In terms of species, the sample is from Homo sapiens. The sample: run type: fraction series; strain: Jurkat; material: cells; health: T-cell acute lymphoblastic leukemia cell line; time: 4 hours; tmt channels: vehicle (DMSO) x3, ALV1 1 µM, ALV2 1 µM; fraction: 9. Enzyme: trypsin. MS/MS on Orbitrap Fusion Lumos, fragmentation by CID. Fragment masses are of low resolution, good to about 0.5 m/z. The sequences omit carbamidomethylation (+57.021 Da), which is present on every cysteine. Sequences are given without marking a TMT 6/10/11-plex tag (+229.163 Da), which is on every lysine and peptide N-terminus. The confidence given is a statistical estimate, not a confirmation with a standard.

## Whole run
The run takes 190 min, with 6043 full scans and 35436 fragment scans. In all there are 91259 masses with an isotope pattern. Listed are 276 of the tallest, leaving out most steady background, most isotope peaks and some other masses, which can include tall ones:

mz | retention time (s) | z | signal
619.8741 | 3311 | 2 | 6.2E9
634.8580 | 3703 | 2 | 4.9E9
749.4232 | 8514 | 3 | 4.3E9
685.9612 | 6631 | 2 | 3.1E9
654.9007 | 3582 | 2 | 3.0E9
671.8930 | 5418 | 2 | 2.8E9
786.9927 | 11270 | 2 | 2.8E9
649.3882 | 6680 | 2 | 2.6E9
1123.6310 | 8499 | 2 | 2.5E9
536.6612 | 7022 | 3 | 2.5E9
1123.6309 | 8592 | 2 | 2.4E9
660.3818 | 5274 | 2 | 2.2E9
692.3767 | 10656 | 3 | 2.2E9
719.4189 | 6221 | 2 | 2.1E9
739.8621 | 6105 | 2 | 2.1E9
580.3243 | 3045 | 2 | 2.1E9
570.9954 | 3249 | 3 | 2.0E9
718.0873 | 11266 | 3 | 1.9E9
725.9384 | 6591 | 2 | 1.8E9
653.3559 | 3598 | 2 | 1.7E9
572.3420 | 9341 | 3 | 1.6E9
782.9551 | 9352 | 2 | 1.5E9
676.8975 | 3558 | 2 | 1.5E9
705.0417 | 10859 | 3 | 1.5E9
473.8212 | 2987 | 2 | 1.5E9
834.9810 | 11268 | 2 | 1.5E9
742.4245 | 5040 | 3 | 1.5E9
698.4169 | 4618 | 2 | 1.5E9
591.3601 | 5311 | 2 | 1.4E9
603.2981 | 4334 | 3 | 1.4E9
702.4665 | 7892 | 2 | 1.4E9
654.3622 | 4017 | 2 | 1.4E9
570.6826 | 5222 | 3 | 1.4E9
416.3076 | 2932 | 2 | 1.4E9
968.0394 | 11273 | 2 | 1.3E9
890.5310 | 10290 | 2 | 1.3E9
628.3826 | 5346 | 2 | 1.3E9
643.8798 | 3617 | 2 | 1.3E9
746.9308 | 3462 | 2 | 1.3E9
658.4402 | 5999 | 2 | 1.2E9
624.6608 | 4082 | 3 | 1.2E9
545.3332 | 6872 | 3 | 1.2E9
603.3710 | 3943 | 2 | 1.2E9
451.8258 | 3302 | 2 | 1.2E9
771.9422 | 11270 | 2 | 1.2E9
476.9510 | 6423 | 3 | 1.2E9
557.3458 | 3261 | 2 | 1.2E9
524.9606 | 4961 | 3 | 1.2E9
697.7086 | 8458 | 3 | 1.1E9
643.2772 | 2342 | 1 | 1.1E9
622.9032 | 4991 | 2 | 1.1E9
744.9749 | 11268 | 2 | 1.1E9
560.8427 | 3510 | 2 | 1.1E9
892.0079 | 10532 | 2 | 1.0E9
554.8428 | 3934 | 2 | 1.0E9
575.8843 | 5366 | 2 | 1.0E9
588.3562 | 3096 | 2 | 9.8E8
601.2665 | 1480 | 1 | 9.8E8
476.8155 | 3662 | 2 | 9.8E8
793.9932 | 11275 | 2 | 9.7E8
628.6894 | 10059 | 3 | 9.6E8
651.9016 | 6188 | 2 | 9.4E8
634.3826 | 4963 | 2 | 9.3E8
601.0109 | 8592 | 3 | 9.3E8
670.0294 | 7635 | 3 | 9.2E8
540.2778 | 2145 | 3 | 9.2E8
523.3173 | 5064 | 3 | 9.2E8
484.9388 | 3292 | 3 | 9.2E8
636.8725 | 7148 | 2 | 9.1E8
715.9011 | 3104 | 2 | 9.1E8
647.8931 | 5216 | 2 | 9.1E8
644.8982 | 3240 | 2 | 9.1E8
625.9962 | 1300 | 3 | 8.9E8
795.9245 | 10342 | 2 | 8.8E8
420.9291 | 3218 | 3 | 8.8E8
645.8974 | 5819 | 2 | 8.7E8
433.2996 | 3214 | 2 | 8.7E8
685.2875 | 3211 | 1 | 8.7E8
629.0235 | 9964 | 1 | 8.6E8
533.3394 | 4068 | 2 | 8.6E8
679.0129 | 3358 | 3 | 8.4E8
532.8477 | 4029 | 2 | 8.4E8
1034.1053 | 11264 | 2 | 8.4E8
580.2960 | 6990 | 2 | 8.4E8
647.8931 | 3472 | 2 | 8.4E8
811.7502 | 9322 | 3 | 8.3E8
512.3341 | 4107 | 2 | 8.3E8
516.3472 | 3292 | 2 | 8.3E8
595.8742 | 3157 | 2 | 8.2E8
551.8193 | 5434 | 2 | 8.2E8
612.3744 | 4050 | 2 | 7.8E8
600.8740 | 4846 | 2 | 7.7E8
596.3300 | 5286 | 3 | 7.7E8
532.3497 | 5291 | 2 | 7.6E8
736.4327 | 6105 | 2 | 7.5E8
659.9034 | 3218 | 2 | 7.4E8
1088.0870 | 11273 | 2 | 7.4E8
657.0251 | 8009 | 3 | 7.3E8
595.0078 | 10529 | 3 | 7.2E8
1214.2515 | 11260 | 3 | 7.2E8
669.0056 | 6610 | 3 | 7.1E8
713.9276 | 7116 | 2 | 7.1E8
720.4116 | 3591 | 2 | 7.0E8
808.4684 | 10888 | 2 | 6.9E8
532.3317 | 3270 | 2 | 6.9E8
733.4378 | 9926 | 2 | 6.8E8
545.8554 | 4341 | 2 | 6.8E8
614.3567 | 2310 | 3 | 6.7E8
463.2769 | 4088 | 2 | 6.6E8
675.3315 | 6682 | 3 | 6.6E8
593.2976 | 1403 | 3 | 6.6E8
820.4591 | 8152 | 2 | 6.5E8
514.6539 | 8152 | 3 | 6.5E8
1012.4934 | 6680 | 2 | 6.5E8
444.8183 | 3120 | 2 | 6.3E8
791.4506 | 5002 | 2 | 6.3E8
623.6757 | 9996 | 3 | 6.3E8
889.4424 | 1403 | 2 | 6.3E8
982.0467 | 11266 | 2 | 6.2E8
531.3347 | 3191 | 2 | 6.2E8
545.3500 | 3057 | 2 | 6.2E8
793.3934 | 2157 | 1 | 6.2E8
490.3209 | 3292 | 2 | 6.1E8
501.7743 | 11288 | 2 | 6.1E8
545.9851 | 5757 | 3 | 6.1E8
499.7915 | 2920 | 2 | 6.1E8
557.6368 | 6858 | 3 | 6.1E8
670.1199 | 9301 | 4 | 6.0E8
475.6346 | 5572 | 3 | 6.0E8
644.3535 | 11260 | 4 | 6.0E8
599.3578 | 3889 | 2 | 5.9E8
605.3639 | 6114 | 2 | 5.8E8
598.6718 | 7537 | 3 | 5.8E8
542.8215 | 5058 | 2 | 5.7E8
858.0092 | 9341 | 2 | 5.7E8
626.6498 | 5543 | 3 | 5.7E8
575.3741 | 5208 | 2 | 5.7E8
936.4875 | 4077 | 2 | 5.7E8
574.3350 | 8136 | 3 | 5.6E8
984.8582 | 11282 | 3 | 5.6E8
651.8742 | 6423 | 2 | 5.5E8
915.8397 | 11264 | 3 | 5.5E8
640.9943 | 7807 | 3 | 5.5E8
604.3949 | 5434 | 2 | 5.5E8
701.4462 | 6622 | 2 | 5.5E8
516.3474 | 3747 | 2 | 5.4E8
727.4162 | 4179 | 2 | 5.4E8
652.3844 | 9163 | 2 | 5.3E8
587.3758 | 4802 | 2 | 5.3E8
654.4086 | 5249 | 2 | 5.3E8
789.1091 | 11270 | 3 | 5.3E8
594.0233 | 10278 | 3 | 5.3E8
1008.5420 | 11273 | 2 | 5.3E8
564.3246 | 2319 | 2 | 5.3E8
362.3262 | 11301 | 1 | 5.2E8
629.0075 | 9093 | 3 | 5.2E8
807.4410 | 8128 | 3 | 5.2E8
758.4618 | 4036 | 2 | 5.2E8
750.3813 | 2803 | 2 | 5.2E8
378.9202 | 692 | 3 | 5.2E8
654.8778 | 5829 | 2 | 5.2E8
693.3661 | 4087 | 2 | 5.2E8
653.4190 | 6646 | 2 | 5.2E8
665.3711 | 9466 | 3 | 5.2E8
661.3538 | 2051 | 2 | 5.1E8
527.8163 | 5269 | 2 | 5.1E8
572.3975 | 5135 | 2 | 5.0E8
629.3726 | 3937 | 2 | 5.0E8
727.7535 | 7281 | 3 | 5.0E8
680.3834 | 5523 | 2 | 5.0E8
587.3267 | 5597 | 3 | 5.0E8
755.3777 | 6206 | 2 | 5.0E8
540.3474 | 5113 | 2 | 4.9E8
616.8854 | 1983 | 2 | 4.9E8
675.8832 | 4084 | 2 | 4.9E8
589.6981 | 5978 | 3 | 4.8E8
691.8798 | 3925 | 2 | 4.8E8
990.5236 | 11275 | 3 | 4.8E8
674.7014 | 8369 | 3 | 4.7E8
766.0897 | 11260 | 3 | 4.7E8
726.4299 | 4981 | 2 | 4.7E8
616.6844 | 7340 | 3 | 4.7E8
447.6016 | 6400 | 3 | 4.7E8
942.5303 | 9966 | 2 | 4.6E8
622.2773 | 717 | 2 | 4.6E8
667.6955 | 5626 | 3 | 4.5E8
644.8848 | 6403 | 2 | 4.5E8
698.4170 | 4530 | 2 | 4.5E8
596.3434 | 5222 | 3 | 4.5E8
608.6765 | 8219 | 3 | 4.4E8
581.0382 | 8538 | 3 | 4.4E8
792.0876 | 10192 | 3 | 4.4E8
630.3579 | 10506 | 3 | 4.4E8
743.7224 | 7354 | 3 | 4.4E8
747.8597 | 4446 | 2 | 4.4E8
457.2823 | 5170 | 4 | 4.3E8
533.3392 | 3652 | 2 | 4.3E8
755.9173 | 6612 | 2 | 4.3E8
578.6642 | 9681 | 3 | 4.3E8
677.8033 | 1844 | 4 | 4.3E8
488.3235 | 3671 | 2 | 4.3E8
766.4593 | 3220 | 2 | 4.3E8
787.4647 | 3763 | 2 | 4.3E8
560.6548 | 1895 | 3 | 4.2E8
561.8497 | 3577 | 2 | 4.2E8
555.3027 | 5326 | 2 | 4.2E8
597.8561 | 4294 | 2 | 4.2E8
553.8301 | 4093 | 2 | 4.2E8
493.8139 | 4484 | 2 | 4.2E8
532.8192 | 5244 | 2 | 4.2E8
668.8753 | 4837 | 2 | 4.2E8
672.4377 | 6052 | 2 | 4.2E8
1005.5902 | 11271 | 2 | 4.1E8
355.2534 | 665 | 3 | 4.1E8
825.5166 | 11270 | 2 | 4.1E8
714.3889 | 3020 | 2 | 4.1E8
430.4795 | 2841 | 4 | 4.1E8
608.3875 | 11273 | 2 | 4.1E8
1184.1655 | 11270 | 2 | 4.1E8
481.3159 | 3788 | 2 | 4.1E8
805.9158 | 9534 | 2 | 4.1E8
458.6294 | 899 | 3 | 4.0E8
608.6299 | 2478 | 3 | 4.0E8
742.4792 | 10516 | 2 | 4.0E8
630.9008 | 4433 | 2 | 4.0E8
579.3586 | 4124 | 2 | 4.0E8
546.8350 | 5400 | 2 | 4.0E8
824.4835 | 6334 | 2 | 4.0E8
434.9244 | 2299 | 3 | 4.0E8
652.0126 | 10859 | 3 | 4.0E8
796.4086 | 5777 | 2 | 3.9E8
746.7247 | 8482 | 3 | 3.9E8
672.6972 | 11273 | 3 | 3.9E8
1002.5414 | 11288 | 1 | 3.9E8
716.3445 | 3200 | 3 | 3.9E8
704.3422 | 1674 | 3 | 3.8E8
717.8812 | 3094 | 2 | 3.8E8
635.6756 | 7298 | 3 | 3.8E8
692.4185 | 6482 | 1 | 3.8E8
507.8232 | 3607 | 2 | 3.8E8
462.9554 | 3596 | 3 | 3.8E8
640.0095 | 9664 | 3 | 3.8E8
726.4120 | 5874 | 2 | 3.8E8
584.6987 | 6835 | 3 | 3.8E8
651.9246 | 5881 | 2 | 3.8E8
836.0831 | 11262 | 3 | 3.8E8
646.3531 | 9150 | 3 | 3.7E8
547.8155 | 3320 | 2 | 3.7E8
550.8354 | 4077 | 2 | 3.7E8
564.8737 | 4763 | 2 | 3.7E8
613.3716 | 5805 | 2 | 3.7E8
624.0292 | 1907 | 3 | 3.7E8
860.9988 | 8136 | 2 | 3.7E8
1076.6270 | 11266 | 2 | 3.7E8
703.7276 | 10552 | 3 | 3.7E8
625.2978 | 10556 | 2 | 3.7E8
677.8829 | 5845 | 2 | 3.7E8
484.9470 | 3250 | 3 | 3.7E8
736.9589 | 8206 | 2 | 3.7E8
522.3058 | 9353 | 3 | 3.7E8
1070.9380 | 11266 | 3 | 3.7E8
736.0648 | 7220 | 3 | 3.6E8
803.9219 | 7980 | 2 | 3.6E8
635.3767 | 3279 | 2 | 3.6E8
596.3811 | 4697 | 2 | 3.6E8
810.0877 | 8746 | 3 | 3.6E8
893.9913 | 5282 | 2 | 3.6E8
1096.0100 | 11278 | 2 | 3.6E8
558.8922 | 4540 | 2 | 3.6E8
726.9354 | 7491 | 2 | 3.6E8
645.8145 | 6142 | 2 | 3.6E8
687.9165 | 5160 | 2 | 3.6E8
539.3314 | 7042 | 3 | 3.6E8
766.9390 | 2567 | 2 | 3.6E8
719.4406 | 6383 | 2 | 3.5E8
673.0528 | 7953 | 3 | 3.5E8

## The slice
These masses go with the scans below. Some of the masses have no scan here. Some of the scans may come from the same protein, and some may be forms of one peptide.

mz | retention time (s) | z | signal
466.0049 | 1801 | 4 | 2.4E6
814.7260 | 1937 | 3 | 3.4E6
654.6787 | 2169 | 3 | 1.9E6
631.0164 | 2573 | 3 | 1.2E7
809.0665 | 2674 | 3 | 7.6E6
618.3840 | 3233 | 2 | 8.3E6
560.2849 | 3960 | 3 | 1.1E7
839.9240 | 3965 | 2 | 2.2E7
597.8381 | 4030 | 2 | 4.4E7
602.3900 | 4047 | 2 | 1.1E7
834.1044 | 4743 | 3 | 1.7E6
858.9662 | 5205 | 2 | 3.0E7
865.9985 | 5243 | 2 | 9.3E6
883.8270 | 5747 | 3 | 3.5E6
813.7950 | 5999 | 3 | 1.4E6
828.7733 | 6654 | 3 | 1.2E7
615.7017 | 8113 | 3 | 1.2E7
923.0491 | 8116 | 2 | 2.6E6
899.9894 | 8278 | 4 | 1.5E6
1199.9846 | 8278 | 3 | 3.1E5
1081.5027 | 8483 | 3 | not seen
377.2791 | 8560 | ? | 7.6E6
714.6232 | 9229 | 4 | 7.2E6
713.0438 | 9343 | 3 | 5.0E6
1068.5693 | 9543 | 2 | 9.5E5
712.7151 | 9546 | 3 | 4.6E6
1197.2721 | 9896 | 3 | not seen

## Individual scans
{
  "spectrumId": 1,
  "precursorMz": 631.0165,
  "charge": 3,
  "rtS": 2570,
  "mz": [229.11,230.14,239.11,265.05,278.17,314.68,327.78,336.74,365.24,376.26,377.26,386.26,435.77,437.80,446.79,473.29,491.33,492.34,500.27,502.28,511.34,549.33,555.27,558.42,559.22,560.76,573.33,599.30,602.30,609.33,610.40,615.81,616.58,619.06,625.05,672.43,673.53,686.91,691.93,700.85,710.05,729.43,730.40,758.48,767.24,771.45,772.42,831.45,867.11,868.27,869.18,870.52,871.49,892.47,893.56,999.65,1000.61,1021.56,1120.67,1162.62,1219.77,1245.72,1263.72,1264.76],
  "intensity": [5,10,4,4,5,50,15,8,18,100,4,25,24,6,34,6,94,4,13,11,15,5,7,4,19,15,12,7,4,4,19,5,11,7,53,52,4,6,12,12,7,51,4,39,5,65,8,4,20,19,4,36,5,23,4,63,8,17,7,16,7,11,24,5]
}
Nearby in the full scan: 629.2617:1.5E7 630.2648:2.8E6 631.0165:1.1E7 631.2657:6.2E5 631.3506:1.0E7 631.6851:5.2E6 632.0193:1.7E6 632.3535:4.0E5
Suggested sequence: NQTVVVEYTHDK
Match probability: 99%
Assigned peaks:
314.68 → y3^2
336.74 → b4^2
365.24 → y4^2
376.26 → y1
377.26 → y1 M+1
386.26 → b5^2
435.77 → b6^2
446.79 → y5^2
473.29 → y2-18
491.33 → y2
492.34 → y2 M+1
500.27 → b7^2
502.28 → y6-18^2
511.34 → y6^2
555.27 → b3-18
560.76 → y7^2
573.33 → b3
610.40 → y8^2 or y3-18
625.05 → parent-18^3
672.43 → b4
673.53 → b4 M+1
691.93 → b10-18^2
700.85 → b10^2
729.43 → y4
730.40 → y4 M+1
758.48 → b11^2
771.45 → b5
772.42 → b5 M+1
870.52 → b6
871.49 → b6 M+1
892.47 → y5
893.56 → y5 M+1
999.65 → b7
1000.61 → b7 M+1
1021.56 → y6
1120.67 → y7
1162.62 → b8
1219.77 → y8
1245.72 → b9-18
1263.72 → b9
1264.76 → b9 M+1

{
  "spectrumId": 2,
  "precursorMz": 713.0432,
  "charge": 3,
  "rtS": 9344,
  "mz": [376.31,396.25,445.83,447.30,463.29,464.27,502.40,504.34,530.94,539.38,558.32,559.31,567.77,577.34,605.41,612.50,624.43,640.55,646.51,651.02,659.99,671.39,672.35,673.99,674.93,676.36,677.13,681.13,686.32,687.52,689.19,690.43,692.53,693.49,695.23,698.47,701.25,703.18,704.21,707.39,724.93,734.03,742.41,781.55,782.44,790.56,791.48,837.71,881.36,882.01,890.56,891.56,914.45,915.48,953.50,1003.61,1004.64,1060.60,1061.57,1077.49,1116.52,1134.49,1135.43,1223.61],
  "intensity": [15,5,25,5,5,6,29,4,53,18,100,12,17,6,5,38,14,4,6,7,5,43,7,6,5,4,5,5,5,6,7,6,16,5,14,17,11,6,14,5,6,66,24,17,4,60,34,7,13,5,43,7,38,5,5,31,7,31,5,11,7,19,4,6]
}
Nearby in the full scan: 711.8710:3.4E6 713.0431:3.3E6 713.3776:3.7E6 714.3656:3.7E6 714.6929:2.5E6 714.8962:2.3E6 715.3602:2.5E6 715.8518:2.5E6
Suggested sequence: YGELVVLGYN[+0.9840]GALPNGDR
Match probability: 95%
Assigned peaks:
445.83 → b6^2
502.40 → b7^2
539.38 → y10^2
558.32 → y5
559.31 → y5 M+1
567.77 → y11^2
612.50 → b9^2
624.43 → y12^2
671.39 → y6
672.35 → y6 M+1
673.99 → y13^2
692.53 → b4
693.49 → b4 M+1
698.47 → b11^2
724.93 → b12-18^2
734.03 → b12^2
742.41 → y7
781.55 → b13-18^2 or y8-18
790.56 → b13^2
890.56 → b6
891.56 → b6 M+1
914.45 → y9
1003.61 → b7
1004.64 → b7 M+1
1060.60 → b8
1061.57 → b8 M+1
1077.49 → y10
1116.52 → y11-18
1134.49 → y11
1135.43 → y11 M+1

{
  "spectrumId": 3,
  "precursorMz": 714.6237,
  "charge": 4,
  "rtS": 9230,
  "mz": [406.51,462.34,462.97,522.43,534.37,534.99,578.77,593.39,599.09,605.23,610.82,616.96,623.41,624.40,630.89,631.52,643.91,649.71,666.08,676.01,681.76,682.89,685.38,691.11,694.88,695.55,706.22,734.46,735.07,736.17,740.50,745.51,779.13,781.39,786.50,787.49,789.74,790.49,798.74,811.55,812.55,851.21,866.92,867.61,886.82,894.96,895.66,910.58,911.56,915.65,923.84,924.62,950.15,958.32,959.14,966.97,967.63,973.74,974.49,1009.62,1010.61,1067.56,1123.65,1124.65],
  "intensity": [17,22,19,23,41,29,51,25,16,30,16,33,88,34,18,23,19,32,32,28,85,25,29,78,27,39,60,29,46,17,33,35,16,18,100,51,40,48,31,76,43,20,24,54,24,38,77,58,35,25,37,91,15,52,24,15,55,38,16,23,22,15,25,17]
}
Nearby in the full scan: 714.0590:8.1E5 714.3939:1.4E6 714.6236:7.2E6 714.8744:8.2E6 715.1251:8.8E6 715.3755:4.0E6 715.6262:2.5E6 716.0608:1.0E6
Suggested sequence: YSLFAVVNHQGTLESGHYTSFIR
Match probability: 99%
Assigned peaks:
462.34 → b2-18 or y7^2
522.43 → y4
593.39 → b3
599.09 → y10^2
623.41 → y5
624.40 → y5 M+1
630.89 → b9^2
649.71 → y17^3
691.11 → b17^3
694.88 → b10^2
706.22 → y12^2 or y19^3
734.46 → y13^2
740.50 → b4
779.13 → b19^3
786.50 → y6
787.49 → y6 M+1
798.74 → y14^2
811.55 → b5
812.55 → b5 M+1
866.92 → y15^2
910.58 → b6
911.56 → b6 M+1
966.97 → b16^2
973.74 → y17^2
1009.62 → b7
1067.56 → y9

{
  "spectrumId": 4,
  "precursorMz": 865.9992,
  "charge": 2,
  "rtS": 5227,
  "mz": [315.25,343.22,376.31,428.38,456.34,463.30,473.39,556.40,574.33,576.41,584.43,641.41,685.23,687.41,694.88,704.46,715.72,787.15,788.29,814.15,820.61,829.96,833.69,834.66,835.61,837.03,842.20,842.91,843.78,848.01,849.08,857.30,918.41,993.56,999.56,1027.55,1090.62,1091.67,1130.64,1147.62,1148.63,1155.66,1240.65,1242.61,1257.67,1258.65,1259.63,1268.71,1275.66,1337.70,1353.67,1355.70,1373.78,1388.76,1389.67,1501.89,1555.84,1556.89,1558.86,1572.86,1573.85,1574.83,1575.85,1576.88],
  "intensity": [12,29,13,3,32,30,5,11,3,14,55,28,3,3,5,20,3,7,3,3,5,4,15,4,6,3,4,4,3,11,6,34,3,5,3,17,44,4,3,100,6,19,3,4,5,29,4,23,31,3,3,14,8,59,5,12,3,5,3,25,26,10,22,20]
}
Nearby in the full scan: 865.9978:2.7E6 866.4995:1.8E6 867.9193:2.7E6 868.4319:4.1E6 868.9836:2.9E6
Suggested sequence: ILQGPCEQISK
Match probability: 99%
Assigned peaks:
315.25 → a1
343.22 → b1
376.31 → y1
428.38 → a2
456.34 → b2
463.30 → y2
556.40 → a3
574.33 → y8^2
576.41 → y3
584.43 → b3
641.41 → b4
687.41 → y4-17
694.88 → y10^2
704.46 → y4
833.69 → y5
834.66 → y5 M+1
857.30 → parent-18^2
993.56 → y6
999.56 → a7
1027.55 → b7
1090.62 → y7
1091.67 → y7 M+1
1130.64 → y8-17
1147.62 → y8
1148.63 → y8 M+1
1155.66 → b8
1240.65 → a9
1257.67 → y9-18
1258.65 → y9-17
1259.63 → y9-17 M+1
1268.71 → b9
1275.66 → y9
1337.70 → b10-18
1355.70 → b10
1388.76 → y10
1389.67 → y10 M+1

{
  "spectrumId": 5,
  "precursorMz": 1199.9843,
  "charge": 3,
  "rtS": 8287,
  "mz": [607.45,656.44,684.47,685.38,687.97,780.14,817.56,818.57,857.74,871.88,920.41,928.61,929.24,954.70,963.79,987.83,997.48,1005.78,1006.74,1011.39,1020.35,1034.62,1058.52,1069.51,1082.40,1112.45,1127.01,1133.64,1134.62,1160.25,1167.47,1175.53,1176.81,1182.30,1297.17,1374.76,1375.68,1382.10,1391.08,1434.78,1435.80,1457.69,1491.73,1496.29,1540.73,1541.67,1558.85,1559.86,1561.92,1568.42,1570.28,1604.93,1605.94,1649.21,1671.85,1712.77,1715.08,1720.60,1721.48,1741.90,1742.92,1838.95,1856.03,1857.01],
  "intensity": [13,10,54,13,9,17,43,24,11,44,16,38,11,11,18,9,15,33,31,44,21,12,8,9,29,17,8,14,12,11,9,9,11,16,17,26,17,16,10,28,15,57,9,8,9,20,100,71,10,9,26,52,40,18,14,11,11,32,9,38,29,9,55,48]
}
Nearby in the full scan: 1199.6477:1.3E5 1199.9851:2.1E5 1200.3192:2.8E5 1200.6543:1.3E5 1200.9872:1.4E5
Suggested sequence: ASAGPAPGPVVTAEGLHPSLPSPTGNSTPLGSSK selected as M+1
Match probability: 90%
Lower-ranked matches: ASAGPAPGPVVTAEGLHPSLPSPTGN[+0.9840]STPLGSSK (confidence 10%)
Assigned peaks for the first candidate:
607.45 → y4
656.44 → a6
684.47 → b6
685.38 → b6 M+1
687.97 → y12^2
780.14 → y14^2
817.56 → y6
818.57 → y6 M+1
871.88 → b17^2
928.61 → y17^2
954.70 → b19-18^2
963.79 → b19^2
997.48 → y18^2
1005.78 → y8
1020.35 → b20^2
1034.62 → b10
1082.40 → y20^2
1112.45 → b22^2
1133.64 → b11
1134.62 → b11 M+1
1176.81 → y10
1182.30 → y22^2
1297.17 → b26^2
1374.76 → y12
1375.68 → y12 M+1
1391.08 → b28^2
1434.78 → b14
1435.80 → b14 M+1
1457.69 → y28^2
1491.73 → b15
1496.29 → b30^2
1541.67 → y30^2
1558.85 → y14
1559.86 → y14 M+1
1570.28 → y31^2
1604.93 → b16
1605.94 → b16 M+1
1649.21 → y33^2
1671.85 → y15
1741.90 → b17
1742.92 → b17 M+1
1838.95 → b18 or y17-17
1856.03 → y17
1857.01 → y17 M+1

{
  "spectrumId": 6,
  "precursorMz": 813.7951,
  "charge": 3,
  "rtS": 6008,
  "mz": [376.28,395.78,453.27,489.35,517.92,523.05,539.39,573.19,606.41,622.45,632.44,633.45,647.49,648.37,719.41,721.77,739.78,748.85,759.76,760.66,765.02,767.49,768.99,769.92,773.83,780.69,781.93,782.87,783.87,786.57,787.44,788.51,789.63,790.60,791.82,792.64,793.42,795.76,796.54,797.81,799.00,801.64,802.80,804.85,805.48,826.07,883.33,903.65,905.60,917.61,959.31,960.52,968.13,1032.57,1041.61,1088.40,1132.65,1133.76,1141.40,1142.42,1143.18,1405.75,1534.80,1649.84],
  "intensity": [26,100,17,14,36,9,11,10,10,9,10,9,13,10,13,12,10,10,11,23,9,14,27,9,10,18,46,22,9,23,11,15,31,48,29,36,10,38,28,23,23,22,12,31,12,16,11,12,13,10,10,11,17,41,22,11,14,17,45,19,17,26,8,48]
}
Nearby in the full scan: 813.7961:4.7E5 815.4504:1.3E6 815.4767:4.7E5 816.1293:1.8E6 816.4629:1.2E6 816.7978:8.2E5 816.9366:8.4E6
Suggested sequence: QFTLALGTTQDEN[+0.9840]GKK
Match probability: 98%
Assigned peaks:
376.28 → y1
395.78 → y3^2 or b5^2
453.27 → y4^2
517.92 → y5^2
606.41 → b3
719.41 → b4
768.99 → y10^2
790.60 → y3
903.65 → b6
905.60 → y4
917.61 → y13^2
960.52 → b7
968.13 → y14^2
1032.57 → b15^2
1041.61 → y15^2
1132.65 → y6-17
1405.75 → b11
1534.80 → b12
1649.84 → b13 or y11

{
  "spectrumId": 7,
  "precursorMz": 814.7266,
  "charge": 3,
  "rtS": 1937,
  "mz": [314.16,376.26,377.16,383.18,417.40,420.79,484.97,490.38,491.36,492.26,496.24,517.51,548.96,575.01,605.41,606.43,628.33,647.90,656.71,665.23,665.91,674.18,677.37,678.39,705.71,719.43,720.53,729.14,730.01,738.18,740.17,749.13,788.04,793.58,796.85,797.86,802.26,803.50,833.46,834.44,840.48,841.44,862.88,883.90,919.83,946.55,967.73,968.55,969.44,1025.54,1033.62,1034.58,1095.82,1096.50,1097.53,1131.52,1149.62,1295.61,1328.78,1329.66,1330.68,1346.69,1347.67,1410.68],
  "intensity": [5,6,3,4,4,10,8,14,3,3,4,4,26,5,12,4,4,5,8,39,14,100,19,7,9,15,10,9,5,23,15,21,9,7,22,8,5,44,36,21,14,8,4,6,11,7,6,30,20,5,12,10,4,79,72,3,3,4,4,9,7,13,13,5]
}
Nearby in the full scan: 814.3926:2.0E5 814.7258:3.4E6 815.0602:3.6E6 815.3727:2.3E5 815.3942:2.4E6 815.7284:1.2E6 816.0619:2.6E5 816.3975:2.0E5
Suggested sequence: M[+15.9949]N[+0.9840]GQYQQPTDSLNNDNK
Match probability: 85%
Lower-ranked matches: M[+15.9949]NGQ[+0.9840]YQQPTDSLNNDNK (confidence 10%)
Assigned peaks for the first candidate:
376.26 → y1
417.40 → y5^2
420.79 → b5^2
484.97 → b6^2
490.38 → y2
491.36 → y2 M+1
517.51 → y7^2
548.96 → b7^2
575.01 → y8^2
605.41 → y3
606.43 → y3 M+1
647.90 → b9^2
674.18 → y10^2
677.37 → b4
678.39 → b4 M+1
705.71 → b10^2
719.43 → y4
729.14 → y11-18^2
738.18 → y11^2
740.17 → b11-18^2
749.13 → b11^2
833.46 → y5
834.44 → y5 M+1
840.48 → b5
841.44 → b5 M+1
919.83 → b14^2
946.55 → y6
968.55 → b6
969.44 → b6 M+1
1033.62 → y7
1034.58 → y7 M+1
1096.50 → b7
1328.78 → y10-18
1329.66 → y10-17
1330.68 → y10-17 M+1
1346.69 → y10
1347.67 → y10 M+1

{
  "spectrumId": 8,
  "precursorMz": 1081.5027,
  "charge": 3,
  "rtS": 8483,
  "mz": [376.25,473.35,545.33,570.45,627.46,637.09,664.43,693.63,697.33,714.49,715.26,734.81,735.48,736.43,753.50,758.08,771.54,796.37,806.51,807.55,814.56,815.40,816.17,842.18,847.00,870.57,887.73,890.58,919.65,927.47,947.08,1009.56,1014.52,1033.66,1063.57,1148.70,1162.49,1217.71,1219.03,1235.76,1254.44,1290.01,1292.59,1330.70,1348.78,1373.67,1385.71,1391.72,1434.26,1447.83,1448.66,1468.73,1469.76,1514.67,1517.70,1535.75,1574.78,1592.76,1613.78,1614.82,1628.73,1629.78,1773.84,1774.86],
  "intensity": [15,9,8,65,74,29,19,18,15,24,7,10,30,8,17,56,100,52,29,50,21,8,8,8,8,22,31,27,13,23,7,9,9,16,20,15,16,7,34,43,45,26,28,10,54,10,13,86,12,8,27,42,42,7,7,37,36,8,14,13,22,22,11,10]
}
Suggested sequence: ICEHEMNEIEVCPECYLAACQK selected as M+1
Match probability: 70%
Lower-ranked matches: ICEHEMN[+0.9840]EIEVCPECYLAACQK (confidence 15%)
Assigned peaks for the first candidate:
376.25 → y1
637.09 → b8^2
664.43 → y3
693.63 → b9^2
734.81 → y10^2
735.48 → y4
736.43 → y4 M+1
758.08 → b10^2
806.51 → y5
807.55 → b11^2
870.57 → a5
887.73 → b12^2
919.65 → y6
1219.03 → b17^2
1254.44 → b18^2
1290.01 → b19^2
1385.71 → b9
1468.73 → y10
1469.76 → y10 M+1
1514.67 → b10
1613.78 → b11
1614.82 → b11 M+1
1628.73 → y11
1629.78 → y11 M+1
1773.84 → b12
1774.86 → b12 M+1

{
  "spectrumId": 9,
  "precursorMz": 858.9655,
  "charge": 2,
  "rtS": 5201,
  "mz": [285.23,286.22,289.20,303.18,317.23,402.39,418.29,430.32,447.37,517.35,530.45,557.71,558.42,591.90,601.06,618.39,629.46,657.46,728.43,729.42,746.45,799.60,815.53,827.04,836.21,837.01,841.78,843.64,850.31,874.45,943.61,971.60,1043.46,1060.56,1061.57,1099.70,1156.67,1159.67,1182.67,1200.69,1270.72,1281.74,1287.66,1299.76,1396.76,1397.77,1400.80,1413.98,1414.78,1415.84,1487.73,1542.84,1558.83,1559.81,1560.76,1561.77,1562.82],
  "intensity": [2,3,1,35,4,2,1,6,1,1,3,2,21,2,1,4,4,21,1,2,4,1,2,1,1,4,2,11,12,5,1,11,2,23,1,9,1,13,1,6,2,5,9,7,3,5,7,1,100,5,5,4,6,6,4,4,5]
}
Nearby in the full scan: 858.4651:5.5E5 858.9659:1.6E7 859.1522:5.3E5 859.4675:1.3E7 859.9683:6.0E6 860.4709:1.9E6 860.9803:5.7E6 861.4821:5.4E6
Suggested sequence: SLQVWQQTVDQR
Match probability: 99%
Assigned peaks:
285.23 → y2-18
286.22 → y2-17
289.20 → a1
303.18 → y2
317.23 → b1
402.39 → a2
418.29 → y3
430.32 → b2
517.35 → y4
530.45 → a3
558.42 → b3
618.39 → y5
629.46 → a4
657.46 → b4
728.43 → y6-18
729.42 → y6-17
746.45 → y6
815.53 → a5
843.64 → b5
850.31 → parent-18^2
874.45 → y7
971.60 → b6
1060.56 → y8
1061.57 → y8 M+1
1099.70 → b7
1159.67 → y9
1182.67 → b8-18
1200.69 → b8
1270.72 → y10-17
1281.74 → b9-18
1287.66 → y10
1299.76 → b9
1396.76 → b10-18
1397.77 → b10-17
1400.80 → y11
1414.78 → b10
1415.84 → b10 M+1
1542.84 → b11

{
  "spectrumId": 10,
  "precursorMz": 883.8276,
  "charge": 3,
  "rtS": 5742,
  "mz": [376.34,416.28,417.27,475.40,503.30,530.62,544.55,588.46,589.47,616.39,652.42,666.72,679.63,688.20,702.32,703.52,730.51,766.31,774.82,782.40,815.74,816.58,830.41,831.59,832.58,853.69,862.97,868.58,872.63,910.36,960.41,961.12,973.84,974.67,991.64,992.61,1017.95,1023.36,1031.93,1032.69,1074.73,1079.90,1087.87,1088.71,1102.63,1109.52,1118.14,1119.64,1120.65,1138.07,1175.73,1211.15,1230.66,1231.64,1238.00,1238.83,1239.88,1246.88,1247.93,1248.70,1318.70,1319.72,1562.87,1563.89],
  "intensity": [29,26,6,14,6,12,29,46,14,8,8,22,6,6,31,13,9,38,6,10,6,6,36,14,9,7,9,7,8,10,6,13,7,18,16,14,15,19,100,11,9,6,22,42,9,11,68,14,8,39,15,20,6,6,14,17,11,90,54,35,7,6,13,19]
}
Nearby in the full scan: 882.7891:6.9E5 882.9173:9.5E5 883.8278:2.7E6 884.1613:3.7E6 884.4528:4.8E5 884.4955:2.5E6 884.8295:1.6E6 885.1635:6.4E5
Suggested sequence: ADSINKPFAQQCQDLVK
Match probability: 99%
Assigned peaks:
376.34 → y1
416.28 → b2
417.27 → b2 M+1
475.40 → y2
503.30 → b3
544.55 → b6^2
588.46 → y3
589.47 → y3 M+1
616.39 → b4
666.72 → b8^2
702.32 → b9^2
703.52 → y4
730.51 → b5
766.31 → b10^2
782.40 → y11^2
830.41 → b11^2
831.59 → y5
832.58 → y5 M+1
910.36 → b12^2
960.41 → y12^2
991.64 → y6
1017.95 → y13^2
1031.93 → b14^2
1102.63 → y7-17
1119.64 → y7
1120.65 → y7 M+1
1138.07 → b16^2
1230.66 → y8-17
1231.64 → y8-17 M+1
1318.70 → y9
1319.72 → y9 M+1
1562.87 → y11

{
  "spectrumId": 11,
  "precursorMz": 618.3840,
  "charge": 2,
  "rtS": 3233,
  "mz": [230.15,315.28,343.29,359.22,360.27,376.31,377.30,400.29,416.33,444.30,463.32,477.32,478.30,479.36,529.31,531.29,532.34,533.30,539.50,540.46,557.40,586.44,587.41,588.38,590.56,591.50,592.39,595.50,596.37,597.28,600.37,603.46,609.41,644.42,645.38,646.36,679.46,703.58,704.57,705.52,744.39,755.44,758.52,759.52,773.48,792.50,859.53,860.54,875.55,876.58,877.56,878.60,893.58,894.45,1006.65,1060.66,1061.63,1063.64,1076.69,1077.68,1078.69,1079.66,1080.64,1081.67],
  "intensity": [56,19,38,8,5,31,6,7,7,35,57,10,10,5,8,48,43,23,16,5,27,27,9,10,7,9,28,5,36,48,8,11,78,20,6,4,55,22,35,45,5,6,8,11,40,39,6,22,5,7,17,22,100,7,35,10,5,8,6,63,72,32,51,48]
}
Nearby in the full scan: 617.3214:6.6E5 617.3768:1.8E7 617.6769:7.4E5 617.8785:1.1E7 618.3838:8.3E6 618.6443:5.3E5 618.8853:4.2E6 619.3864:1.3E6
Suggested sequence: LTLSESK
Match probability: 99%
Assigned peaks:
315.28 → a1
343.29 → b1
359.22 → y1-17
376.31 → y1
377.30 → y1 M+1
416.33 → a2
444.30 → b2
463.32 → y2
529.31 → a3
539.50 → b3-18
540.46 → b3-18 M+1
557.40 → b3
592.39 → y3
609.41 → parent-18^2
644.42 → b4
645.38 → b4 M+1
679.46 → y4
755.44 → b5-18
773.48 → b5
792.50 → y5
860.54 → b6
875.55 → y6-18
876.58 → y6-17
893.58 → y6
894.45 → y6 M+1

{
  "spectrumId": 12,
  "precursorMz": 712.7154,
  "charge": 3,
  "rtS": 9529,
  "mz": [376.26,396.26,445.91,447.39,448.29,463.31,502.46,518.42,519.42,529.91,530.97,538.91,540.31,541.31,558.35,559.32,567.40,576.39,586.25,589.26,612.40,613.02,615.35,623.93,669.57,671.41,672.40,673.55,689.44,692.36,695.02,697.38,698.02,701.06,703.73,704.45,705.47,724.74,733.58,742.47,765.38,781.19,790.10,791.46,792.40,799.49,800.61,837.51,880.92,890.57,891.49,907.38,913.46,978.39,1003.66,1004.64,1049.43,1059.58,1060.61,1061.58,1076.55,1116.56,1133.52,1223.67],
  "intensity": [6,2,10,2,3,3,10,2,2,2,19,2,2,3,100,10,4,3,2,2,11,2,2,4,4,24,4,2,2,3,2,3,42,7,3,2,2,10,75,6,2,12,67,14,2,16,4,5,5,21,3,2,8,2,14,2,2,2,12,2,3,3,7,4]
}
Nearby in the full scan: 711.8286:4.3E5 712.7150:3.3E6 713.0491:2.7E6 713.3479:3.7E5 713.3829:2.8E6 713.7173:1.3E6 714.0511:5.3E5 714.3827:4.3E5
Against scan 2, this peptide measures about 0.98 Da lighter. The peaks in common include scan 2's b12^2, b13^2, y5, y6, y7, y10^2, y11^2 and y12^2.
Suggested sequence: YGELVVLGYNGALPNGDR
Match probability: 99%
Assigned peaks:
445.91 → b6^2
448.29 → y9-18^2
502.46 → b7^2
530.97 → b8^2
538.91 → y10^2
541.31 → y5-17
558.35 → y5
559.32 → y5 M+1
567.40 → y11^2
612.40 → b9^2
623.93 → y12^2
669.57 → b10^2
671.41 → y6
672.40 → y6 M+1
692.36 → b4
698.02 → b11^2
724.74 → b12-18^2
733.58 → b12^2
742.47 → y7
781.19 → b13-18^2
790.10 → b13^2
791.46 → b5
792.40 → b5 M+1
799.49 → y8
800.61 → y8 M+1
890.57 → b6
891.49 → b6 M+1
913.46 → y9
1003.66 → b7
1004.64 → b7 M+1
1060.61 → b8
1061.58 → b8 M+1
1076.55 → y10
1116.56 → y11-17
1133.52 → y11
1223.67 → b9

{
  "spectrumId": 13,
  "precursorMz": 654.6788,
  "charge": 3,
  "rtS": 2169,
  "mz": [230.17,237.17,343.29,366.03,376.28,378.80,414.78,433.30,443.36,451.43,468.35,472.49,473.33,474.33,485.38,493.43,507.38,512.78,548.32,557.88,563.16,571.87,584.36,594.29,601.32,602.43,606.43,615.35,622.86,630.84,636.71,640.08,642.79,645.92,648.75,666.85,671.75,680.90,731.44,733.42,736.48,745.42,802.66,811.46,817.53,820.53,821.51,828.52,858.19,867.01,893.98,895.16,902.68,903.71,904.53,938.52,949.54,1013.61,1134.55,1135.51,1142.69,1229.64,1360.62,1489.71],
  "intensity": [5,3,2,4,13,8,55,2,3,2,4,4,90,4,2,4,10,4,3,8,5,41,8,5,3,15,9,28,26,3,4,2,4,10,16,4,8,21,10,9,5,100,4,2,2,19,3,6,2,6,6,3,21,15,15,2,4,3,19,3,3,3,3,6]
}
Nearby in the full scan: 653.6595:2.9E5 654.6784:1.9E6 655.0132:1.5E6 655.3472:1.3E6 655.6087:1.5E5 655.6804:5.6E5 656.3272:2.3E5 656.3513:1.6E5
Suggested sequence: VRPMDGQESMEPK
Match probability: 99%
Assigned peaks:
237.17 → y2^2
376.28 → y1
414.78 → b5^2
443.36 → b6^2
468.35 → b2-17
473.33 → y2
474.33 → y2 M+1
485.38 → b2
507.38 → b7^2
571.87 → b8^2
584.36 → y3-18
602.43 → y3
606.43 → b9-18^2
615.35 → b9^2
648.75 → parent-18^3
671.75 → b10-18^2
680.90 → b10^2
733.42 → y4
736.48 → b11-18^2
745.42 → b11^2
811.46 → b5-17
817.53 → y12^2
820.53 → y5
821.51 → y5 M+1
828.52 → b5
949.54 → y6
1013.61 → b7
1134.55 → y8
1135.51 → y8 M+1
1142.69 → b8
1229.64 → b9
1360.62 → b10
1489.71 → b11

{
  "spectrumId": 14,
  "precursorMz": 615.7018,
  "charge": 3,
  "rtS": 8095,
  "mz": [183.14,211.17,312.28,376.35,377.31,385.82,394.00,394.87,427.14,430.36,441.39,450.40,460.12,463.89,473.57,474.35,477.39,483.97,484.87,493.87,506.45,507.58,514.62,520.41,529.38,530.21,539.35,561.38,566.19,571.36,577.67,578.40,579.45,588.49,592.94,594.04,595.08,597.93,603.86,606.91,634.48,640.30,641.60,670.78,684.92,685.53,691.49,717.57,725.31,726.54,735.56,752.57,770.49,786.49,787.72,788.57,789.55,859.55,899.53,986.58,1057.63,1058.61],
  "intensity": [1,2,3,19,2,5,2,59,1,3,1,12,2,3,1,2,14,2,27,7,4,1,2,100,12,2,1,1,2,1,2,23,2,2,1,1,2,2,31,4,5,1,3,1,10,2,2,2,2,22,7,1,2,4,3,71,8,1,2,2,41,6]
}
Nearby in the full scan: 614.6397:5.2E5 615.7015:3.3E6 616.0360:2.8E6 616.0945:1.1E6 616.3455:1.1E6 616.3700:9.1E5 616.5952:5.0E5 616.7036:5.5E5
Suggested sequence: PFSPQLSAPITTK
Match probability: 99%
Assigned peaks:
376.35 → y1
377.31 → y1 M+1
394.87 → y5^2
430.36 → y6^2
450.40 → b6^2
474.35 → b2
477.39 → y2
484.87 → b7-18^2
493.87 → b7^2
520.41 → b8-18^2
529.38 → b8^2
578.40 → y3
579.45 → y3 M+1
684.92 → b11^2
691.49 → y4
726.54 → b12-18^2
735.56 → b12^2
786.49 → b5
788.57 → y5
789.55 → y5 M+1
859.55 → y6
899.53 → b6
986.58 → b7
1057.63 → b8
1058.61 → b8 M+1

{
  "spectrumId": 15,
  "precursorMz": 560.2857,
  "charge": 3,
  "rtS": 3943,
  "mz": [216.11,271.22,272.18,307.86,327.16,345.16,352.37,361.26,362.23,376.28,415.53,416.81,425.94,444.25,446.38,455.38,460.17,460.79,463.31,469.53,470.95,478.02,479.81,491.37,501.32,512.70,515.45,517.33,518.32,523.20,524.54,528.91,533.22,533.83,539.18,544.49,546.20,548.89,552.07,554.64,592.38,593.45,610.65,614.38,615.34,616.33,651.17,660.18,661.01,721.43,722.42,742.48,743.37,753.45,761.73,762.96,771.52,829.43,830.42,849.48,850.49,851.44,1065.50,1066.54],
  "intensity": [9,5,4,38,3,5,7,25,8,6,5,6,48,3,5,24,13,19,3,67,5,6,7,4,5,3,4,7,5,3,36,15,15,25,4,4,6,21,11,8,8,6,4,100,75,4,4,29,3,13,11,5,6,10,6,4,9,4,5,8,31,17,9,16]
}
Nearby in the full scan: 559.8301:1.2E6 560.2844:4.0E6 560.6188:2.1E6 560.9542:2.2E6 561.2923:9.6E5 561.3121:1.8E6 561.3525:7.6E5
Suggested sequence: GGFTEESQPGVWR
Match probability: 99%
Assigned peaks:
307.86 → y5^2
361.26 → y2
362.23 → y2 M+1
416.81 → b6-18^2
425.94 → b6^2
460.17 → y3 or b7-18^2
463.31 → a3
469.53 → b7^2
479.81 → y8^2
491.37 → b3
517.33 → y4
524.54 → b8-18^2
533.22 → b8^2
544.49 → y9^2
592.38 → b4
614.38 → y5
721.43 → b5
742.48 → y6
829.43 → y7
850.49 → b6
851.44 → b6 M+1
1065.50 → b8

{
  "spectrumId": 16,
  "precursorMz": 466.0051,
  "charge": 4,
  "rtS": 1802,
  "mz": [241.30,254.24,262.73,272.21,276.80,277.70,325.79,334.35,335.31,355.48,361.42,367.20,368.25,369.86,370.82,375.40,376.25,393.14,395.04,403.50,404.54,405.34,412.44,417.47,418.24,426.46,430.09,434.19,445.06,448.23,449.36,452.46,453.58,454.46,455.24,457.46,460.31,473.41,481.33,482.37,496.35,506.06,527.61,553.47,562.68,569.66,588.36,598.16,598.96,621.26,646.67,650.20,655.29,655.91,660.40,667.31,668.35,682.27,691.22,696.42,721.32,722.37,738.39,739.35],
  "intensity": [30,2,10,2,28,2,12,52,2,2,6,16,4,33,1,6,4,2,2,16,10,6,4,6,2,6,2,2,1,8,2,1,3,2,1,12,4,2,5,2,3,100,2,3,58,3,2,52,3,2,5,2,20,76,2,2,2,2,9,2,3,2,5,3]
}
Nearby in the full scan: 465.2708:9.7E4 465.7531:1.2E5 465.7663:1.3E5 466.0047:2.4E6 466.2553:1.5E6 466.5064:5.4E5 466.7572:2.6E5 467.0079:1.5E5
Suggested sequence: HNADALSDRFEK
Match probability: 99%
Assigned peaks:
241.30 → b2^2
276.80 → b3^2
334.35 → b4^2
367.20 → b1
368.25 → b1 M+1
369.86 → b5^2
426.46 → b6^2
481.33 → b2
482.37 → b2 M+1
506.06 → y6^2
562.68 → y7^2
598.16 → y8^2
655.29 → y9^2
667.31 → b4
691.22 → y10^2
721.32 → b5-17
738.39 → b5

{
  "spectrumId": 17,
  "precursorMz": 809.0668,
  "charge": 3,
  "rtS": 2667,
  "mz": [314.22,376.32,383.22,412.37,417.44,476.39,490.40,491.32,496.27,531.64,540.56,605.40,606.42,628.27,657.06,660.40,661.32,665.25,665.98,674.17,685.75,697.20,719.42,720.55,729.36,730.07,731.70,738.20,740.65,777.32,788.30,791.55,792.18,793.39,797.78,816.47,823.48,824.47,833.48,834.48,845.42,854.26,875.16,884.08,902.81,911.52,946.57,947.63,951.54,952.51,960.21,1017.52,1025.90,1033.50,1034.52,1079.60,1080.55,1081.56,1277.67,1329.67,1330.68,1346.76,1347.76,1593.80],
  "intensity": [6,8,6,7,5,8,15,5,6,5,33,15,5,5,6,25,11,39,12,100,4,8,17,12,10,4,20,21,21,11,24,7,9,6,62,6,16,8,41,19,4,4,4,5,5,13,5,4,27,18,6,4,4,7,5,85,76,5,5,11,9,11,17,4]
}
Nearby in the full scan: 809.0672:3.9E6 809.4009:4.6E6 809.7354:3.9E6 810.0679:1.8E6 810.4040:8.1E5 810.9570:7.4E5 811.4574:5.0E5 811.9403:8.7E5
Against scan 7, the neutral mass is about 16.98 Da lighter. The peaks in common include that scan's y3, y4, y5, y5^2, y6, y10, y10^2 and y11^2. Shifted by that mass, divided by the ion's charge: that scan's b4 to 660.40, b5 to 823.48, b6 to 951.54, b7 to 1079.60, b7^2 to 540.56.
Suggested sequence: MNGQYQQPTDSLNNDNK
Match probability: 99%
Assigned peaks:
376.32 → y1
417.44 → y5^2
490.40 → y2
491.32 → y2 M+1
540.56 → b7^2
605.40 → y3
606.42 → y3 M+1
660.40 → b4
661.32 → b4 M+1
674.17 → y10^2
719.42 → y4
731.70 → b11-18^2
738.20 → y11^2
740.65 → b11^2
816.47 → y5-17
823.48 → b5
824.47 → b5 M+1
833.48 → y5
834.48 → y5 M+1
946.57 → y6
951.54 → b6
952.51 → b6 M+1
1079.60 → b7
1277.67 → b9
1329.67 → y10-17
1330.68 → y10-17 M+1
1346.76 → y10

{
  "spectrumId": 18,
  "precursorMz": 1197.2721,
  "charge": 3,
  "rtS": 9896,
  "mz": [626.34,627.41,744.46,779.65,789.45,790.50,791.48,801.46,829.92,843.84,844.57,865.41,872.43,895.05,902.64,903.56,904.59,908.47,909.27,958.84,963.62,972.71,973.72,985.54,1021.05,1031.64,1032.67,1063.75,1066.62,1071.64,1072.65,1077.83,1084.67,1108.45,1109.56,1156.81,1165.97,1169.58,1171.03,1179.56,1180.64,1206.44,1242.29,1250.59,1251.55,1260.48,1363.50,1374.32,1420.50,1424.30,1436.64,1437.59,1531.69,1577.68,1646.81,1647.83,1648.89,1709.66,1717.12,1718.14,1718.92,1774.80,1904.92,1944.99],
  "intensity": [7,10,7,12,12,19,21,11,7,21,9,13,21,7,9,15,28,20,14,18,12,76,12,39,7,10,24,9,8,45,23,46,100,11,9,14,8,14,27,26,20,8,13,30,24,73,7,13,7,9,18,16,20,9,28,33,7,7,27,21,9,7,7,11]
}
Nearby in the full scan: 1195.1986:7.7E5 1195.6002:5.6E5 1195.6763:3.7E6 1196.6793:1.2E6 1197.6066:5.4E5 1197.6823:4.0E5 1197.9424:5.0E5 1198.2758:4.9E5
Suggested sequence: GLESQVLDKEEEQPLWAANENSVQMMR
Match probability: 99%
Assigned peaks:
744.46 → b5
779.65 → b10^2
865.41 → y7
908.47 → b12^2
963.62 → b13-18^2
972.71 → b13^2
1021.05 → b14^2
1071.64 → b8
1072.65 → b8 M+1
1077.83 → b15^2
1108.45 → y9
1109.56 → y9 M+1
1171.03 → b16^2
1179.56 → y10
1180.64 → y10 M+1
1206.44 → b17^2
1250.59 → y11
1251.55 → y11 M+1
1260.48 → y19^2
1363.50 → b20^2
1374.32 → y21^2
1420.50 → b21^2
1436.64 → y12
1437.59 → y12 M+1
1531.69 → y24^2 or y13-18
1577.68 → b24^2
1646.81 → y14
1647.83 → y14 M+1
1774.80 → y15

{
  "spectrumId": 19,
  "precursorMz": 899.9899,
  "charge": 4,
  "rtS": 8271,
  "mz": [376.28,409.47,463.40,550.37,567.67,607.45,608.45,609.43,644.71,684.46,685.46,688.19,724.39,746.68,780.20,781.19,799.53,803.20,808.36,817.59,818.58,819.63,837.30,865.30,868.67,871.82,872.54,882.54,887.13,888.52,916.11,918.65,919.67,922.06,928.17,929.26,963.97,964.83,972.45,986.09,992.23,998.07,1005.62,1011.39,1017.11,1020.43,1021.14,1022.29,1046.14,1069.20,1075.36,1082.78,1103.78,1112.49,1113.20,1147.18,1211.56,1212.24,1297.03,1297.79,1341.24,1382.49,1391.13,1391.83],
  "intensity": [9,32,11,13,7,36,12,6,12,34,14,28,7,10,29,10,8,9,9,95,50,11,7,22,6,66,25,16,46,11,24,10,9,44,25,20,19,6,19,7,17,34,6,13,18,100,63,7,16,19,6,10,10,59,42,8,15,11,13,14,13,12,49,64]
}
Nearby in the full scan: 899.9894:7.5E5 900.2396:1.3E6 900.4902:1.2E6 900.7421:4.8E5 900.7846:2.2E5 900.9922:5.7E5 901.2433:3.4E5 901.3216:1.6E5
Suggested sequence: ASAGPAPGPVVTAEGLHPSLPSPTGNSTPLGSSK
Match probability: 90%
Assigned peaks:
376.28 → y1
409.47 → y6^2
463.40 → y2
550.37 → y3
567.67 → b11^2
607.45 → y4
608.45 → y4 M+1
684.46 → b6
685.46 → b6 M+1
688.19 → y12^2
780.20 → y14^2
799.53 → y6-18
803.20 → b16^2
817.59 → y6
818.58 → y6 M+1
871.82 → b17^2
888.52 → y25^3
918.65 → y7
963.97 → b19^2
1005.62 → y8
1011.39 → b20-18^2
1020.43 → b20^2
1112.49 → b22^2
1211.56 → b24^2
1297.03 → b26^2
1391.13 → b28^2

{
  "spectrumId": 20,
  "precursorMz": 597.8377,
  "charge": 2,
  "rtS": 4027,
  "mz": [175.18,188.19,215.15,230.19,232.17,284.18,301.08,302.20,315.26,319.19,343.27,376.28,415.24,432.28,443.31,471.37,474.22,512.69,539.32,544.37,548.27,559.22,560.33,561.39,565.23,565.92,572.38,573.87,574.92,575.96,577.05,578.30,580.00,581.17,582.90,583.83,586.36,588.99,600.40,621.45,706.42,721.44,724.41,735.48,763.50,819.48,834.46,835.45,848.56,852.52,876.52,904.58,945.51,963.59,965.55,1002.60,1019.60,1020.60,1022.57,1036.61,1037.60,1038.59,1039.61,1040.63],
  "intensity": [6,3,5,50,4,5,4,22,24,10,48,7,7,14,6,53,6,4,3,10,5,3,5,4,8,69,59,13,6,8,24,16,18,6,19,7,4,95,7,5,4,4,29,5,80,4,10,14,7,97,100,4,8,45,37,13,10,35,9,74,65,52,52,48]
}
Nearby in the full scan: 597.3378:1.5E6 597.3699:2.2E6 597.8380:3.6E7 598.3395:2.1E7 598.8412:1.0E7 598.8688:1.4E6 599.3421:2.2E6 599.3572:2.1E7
Suggested sequence: LQEYLSGR
Match probability: 99%
Assigned peaks:
175.18 → y1
215.15 → y2-17
232.17 → y2
302.20 → y3-17
315.26 → a1
319.19 → y3
343.27 → b1
415.24 → y4-17
432.28 → y4
443.31 → a2
471.37 → b2
572.38 → a3
578.30 → y5-17
588.99 → parent-18^2
600.40 → b3
706.42 → y6-18
724.41 → y6
735.48 → a4
763.50 → b4
834.46 → y7-18
835.45 → y7-17
848.56 → a5
852.52 → y7
876.52 → b5
945.51 → b6-18
963.59 → b6
1002.60 → b7-18
1020.60 → b7

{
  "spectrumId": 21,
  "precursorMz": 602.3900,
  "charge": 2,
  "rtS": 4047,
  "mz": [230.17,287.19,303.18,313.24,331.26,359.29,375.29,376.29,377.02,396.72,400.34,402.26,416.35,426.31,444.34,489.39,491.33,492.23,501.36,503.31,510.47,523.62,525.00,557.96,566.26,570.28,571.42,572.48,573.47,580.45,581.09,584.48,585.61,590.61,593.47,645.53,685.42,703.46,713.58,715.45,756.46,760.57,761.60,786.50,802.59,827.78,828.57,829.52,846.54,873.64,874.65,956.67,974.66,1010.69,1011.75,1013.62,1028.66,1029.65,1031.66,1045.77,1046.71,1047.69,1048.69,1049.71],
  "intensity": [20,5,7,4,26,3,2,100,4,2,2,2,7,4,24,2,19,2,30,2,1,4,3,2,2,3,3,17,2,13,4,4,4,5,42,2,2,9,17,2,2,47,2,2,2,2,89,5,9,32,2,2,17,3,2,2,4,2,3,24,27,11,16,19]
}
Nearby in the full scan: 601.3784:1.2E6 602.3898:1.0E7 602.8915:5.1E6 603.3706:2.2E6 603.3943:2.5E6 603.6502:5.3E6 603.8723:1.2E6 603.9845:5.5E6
Suggested sequence: TIGVIDK
Match probability: 90%
Assigned peaks:
303.18 → a1
331.26 → b1
359.29 → y1-17
376.29 → y1
416.35 → a2
426.31 → b2-18
444.34 → b2
491.33 → y2
492.23 → y2 M+1
501.36 → b3
572.48 → a4
593.47 → parent-18^2
703.46 → y4
713.58 → b5
760.57 → y5
761.60 → y5 M+1
828.57 → b6
829.52 → b6 M+1
873.64 → y6
874.65 → y6 M+1

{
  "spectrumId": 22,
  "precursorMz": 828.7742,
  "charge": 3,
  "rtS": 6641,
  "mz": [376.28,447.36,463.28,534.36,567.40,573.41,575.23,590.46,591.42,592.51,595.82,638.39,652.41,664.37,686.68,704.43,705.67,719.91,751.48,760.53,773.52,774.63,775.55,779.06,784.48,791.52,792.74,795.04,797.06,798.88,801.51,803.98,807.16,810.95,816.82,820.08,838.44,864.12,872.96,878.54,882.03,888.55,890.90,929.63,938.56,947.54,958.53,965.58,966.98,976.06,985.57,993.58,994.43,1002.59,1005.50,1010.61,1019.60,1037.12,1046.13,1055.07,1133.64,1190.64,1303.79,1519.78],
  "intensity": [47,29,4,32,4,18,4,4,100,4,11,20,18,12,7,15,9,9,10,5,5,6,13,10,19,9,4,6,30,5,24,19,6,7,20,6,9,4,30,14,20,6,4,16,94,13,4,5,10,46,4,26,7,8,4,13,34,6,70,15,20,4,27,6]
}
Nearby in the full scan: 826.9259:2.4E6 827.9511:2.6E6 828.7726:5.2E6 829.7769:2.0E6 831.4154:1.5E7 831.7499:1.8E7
Suggested sequence: ALSNSVSNMGLSESSSLGSAK
Match probability: 99%
Assigned peaks:
376.28 → y1
447.36 → y2
534.36 → y3
573.41 → y4-18
591.42 → y4
592.51 → y4 M+1
595.82 → b10^2
652.41 → b11^2
704.43 → y5
751.48 → b13-18^2
760.53 → b13^2
784.48 → b6-17
791.52 → y6
795.04 → b14-18^2
798.88 → y14^2
801.51 → b6
803.98 → b14^2
838.44 → b15-18^2
878.54 → y7
882.03 → b16-18^2
888.55 → b7
890.90 → b16^2
938.56 → b17-18^2
947.54 → b17^2 or y8-18
965.58 → y8
966.98 → b18-18^2
976.06 → b18^2
985.57 → b8-17
1002.59 → b8
1010.61 → b19-18^2
1019.60 → b19^2
1046.13 → b20-18^2
1055.07 → b20^2
1133.64 → b9
1190.64 → b10
1303.79 → b11
1519.78 → b13

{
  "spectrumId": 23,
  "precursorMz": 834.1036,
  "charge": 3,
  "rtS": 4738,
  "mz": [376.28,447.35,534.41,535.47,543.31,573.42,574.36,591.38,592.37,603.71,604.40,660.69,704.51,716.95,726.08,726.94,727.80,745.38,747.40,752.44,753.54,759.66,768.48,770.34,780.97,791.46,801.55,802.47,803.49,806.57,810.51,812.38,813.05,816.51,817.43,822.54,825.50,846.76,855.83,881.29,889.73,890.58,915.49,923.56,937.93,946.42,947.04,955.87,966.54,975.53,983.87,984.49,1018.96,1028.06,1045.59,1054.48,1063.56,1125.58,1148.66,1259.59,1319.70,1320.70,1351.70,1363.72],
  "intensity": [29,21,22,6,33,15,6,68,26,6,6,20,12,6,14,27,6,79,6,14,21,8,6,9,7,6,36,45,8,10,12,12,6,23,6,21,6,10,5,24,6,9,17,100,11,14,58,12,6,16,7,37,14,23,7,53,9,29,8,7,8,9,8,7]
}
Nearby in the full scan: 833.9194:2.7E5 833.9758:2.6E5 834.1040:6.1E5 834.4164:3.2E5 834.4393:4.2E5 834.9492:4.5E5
Against scan 22, the neutral mass is about 15.99 Da heavier. Recurring here: scan 22's b6, y1, y2, y3, y4, y5 and y6. Moved by the same mass, divided by the ion's charge: scan 22's b11 to 1319.70, b11^2 to 660.69, b13^2 to 768.48, b14^2 to 812.38.
Suggested sequence: ALSNSVSNM[+15.9949]GLSESSSLGSAK
Match probability: 99%
Assigned peaks:
376.28 → y1
447.35 → y2
534.41 → y3
535.47 → y3 M+1
573.42 → y4-18
591.38 → y4
592.37 → y4 M+1
660.69 → b11^2
704.51 → y5
768.48 → b13^2
791.46 → y6
801.55 → b6
812.38 → b14^2
955.87 → b17^2
1319.70 → b11
1351.70 → y12

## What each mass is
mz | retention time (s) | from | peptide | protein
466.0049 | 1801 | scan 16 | HNADALSDRFEK | AFF4
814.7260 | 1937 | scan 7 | M[+15.9949]N[+0.9840]GQYQQPTDSLNNDNK (site uncertain) | USP22
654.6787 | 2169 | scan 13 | VRPMDGQESMEPK | AFF4
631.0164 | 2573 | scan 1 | NQTVVVEYTHDK | PELI2
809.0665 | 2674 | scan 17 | MNGQYQQPTDSLNNDNK | USP22
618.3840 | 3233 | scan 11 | LTLSESK | CEP135
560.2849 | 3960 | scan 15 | GGFTEESQPGVWR | PELI2
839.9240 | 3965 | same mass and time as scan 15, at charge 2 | GGFTEESQPGVWR | PELI2
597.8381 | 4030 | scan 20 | LQEYLSGR | ARHGAP4
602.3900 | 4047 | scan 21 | TIGVIDK | CEP135
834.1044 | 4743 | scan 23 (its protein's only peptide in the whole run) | ALSNSVSNM[+15.9949]GLSESSSLGSAK | FOXO3 (rests on one peptide)
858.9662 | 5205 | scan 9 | SLQVWQQTVDQR | CEP97
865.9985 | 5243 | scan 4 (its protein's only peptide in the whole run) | ILQGPCEQISK | RASSF2 (rests on one peptide)
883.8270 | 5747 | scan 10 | ADSINKPFAQQCQDLVK | SMPD4
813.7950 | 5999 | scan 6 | QFTLALGTTQDEN[+0.9840]GKK | SMPD4
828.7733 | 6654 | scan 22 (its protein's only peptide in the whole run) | ALSNSVSNMGLSESSSLGSAK | FOXO3 (rests on one peptide)
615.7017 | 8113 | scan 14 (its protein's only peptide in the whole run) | PFSPQLSAPITTK | ZMYND8 (rests on one peptide)
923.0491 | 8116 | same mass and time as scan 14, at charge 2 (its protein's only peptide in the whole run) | PFSPQLSAPITTK | ZMYND8 (rests on one peptide)
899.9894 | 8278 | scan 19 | ASAGPAPGPVVTAEGLHPSLPSPTGNSTPLGSSK | TBC1D10B
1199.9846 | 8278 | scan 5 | ASAGPAPGPVVTAEGLHPSLPSPTGNSTPLGSSK selected as M+1 | TBC1D10B
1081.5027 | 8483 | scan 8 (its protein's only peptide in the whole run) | ICEHEMNEIEVCPECYLAACQK selected as M+1 (uncertain) | ZMYND8 (rests on one peptide)
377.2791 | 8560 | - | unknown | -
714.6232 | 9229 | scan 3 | YSLFAVVNHQGTLESGHYTSFIR | USP22 (or a close relative)
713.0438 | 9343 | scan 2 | YGELVVLGYN[+0.9840]GALPNGDR | PELI2
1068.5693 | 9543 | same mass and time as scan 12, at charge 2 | YGELVVLGYNGALPNGDR | PELI2
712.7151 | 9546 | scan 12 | YGELVVLGYNGALPNGDR | PELI2
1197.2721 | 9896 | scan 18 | GLESQVLDKEEEQPLWAANENSVQMMR | CEP97

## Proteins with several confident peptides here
- Scans 1, 2, 12 and 15: 3 peptides of E3 ubiquitin-protein ligase pellino homolog 2 (PELI2, Q9HAT8). These scans cover residues 19-36, 86-97 and 197-209 of its 420 residues.
- Scans 3, 7 and 17: 2 peptides of Ubiquitin carboxyl-terminal hydrolase 22 (USP22, Q9UPT9). These scans cover residues 446-485 of its 525 residues. 1 of the peptides could also come from a close relative.
- Scans 6 and 10: 2 peptides of Sphingomyelin phosphodiesterase 4 (SMPD4, Q9NXE4). These scans cover residues 57-73 and 678-693 of its 866 residues.
- Scans 8 and 14: 2 peptides of MYND-type zinc finger-containing chromatin reader ZMYND8 (ZMYND8, Q9ULU4). These scans cover residues 244-265 and 493-505 of its 1186 residues.
- Scans 9 and 18: 2 peptides of Centrosomal protein of 97 kDa (CEP97, Q8IW35). These scans cover residues 442-468 and 634-645 of its 865 residues.
- Scans 11 and 21: 2 peptides of Centrosomal protein of 135 kDa (CEP135, Q66GS9). These scans cover residues 728-734 and 1065-1071 of its 1140 residues.
- Scans 13 and 16: 2 peptides of AF4/FMR2 family member 4 (AFF4, Q9UHB7). These scans cover residues 257-269 and 927-938 of its 1163 residues.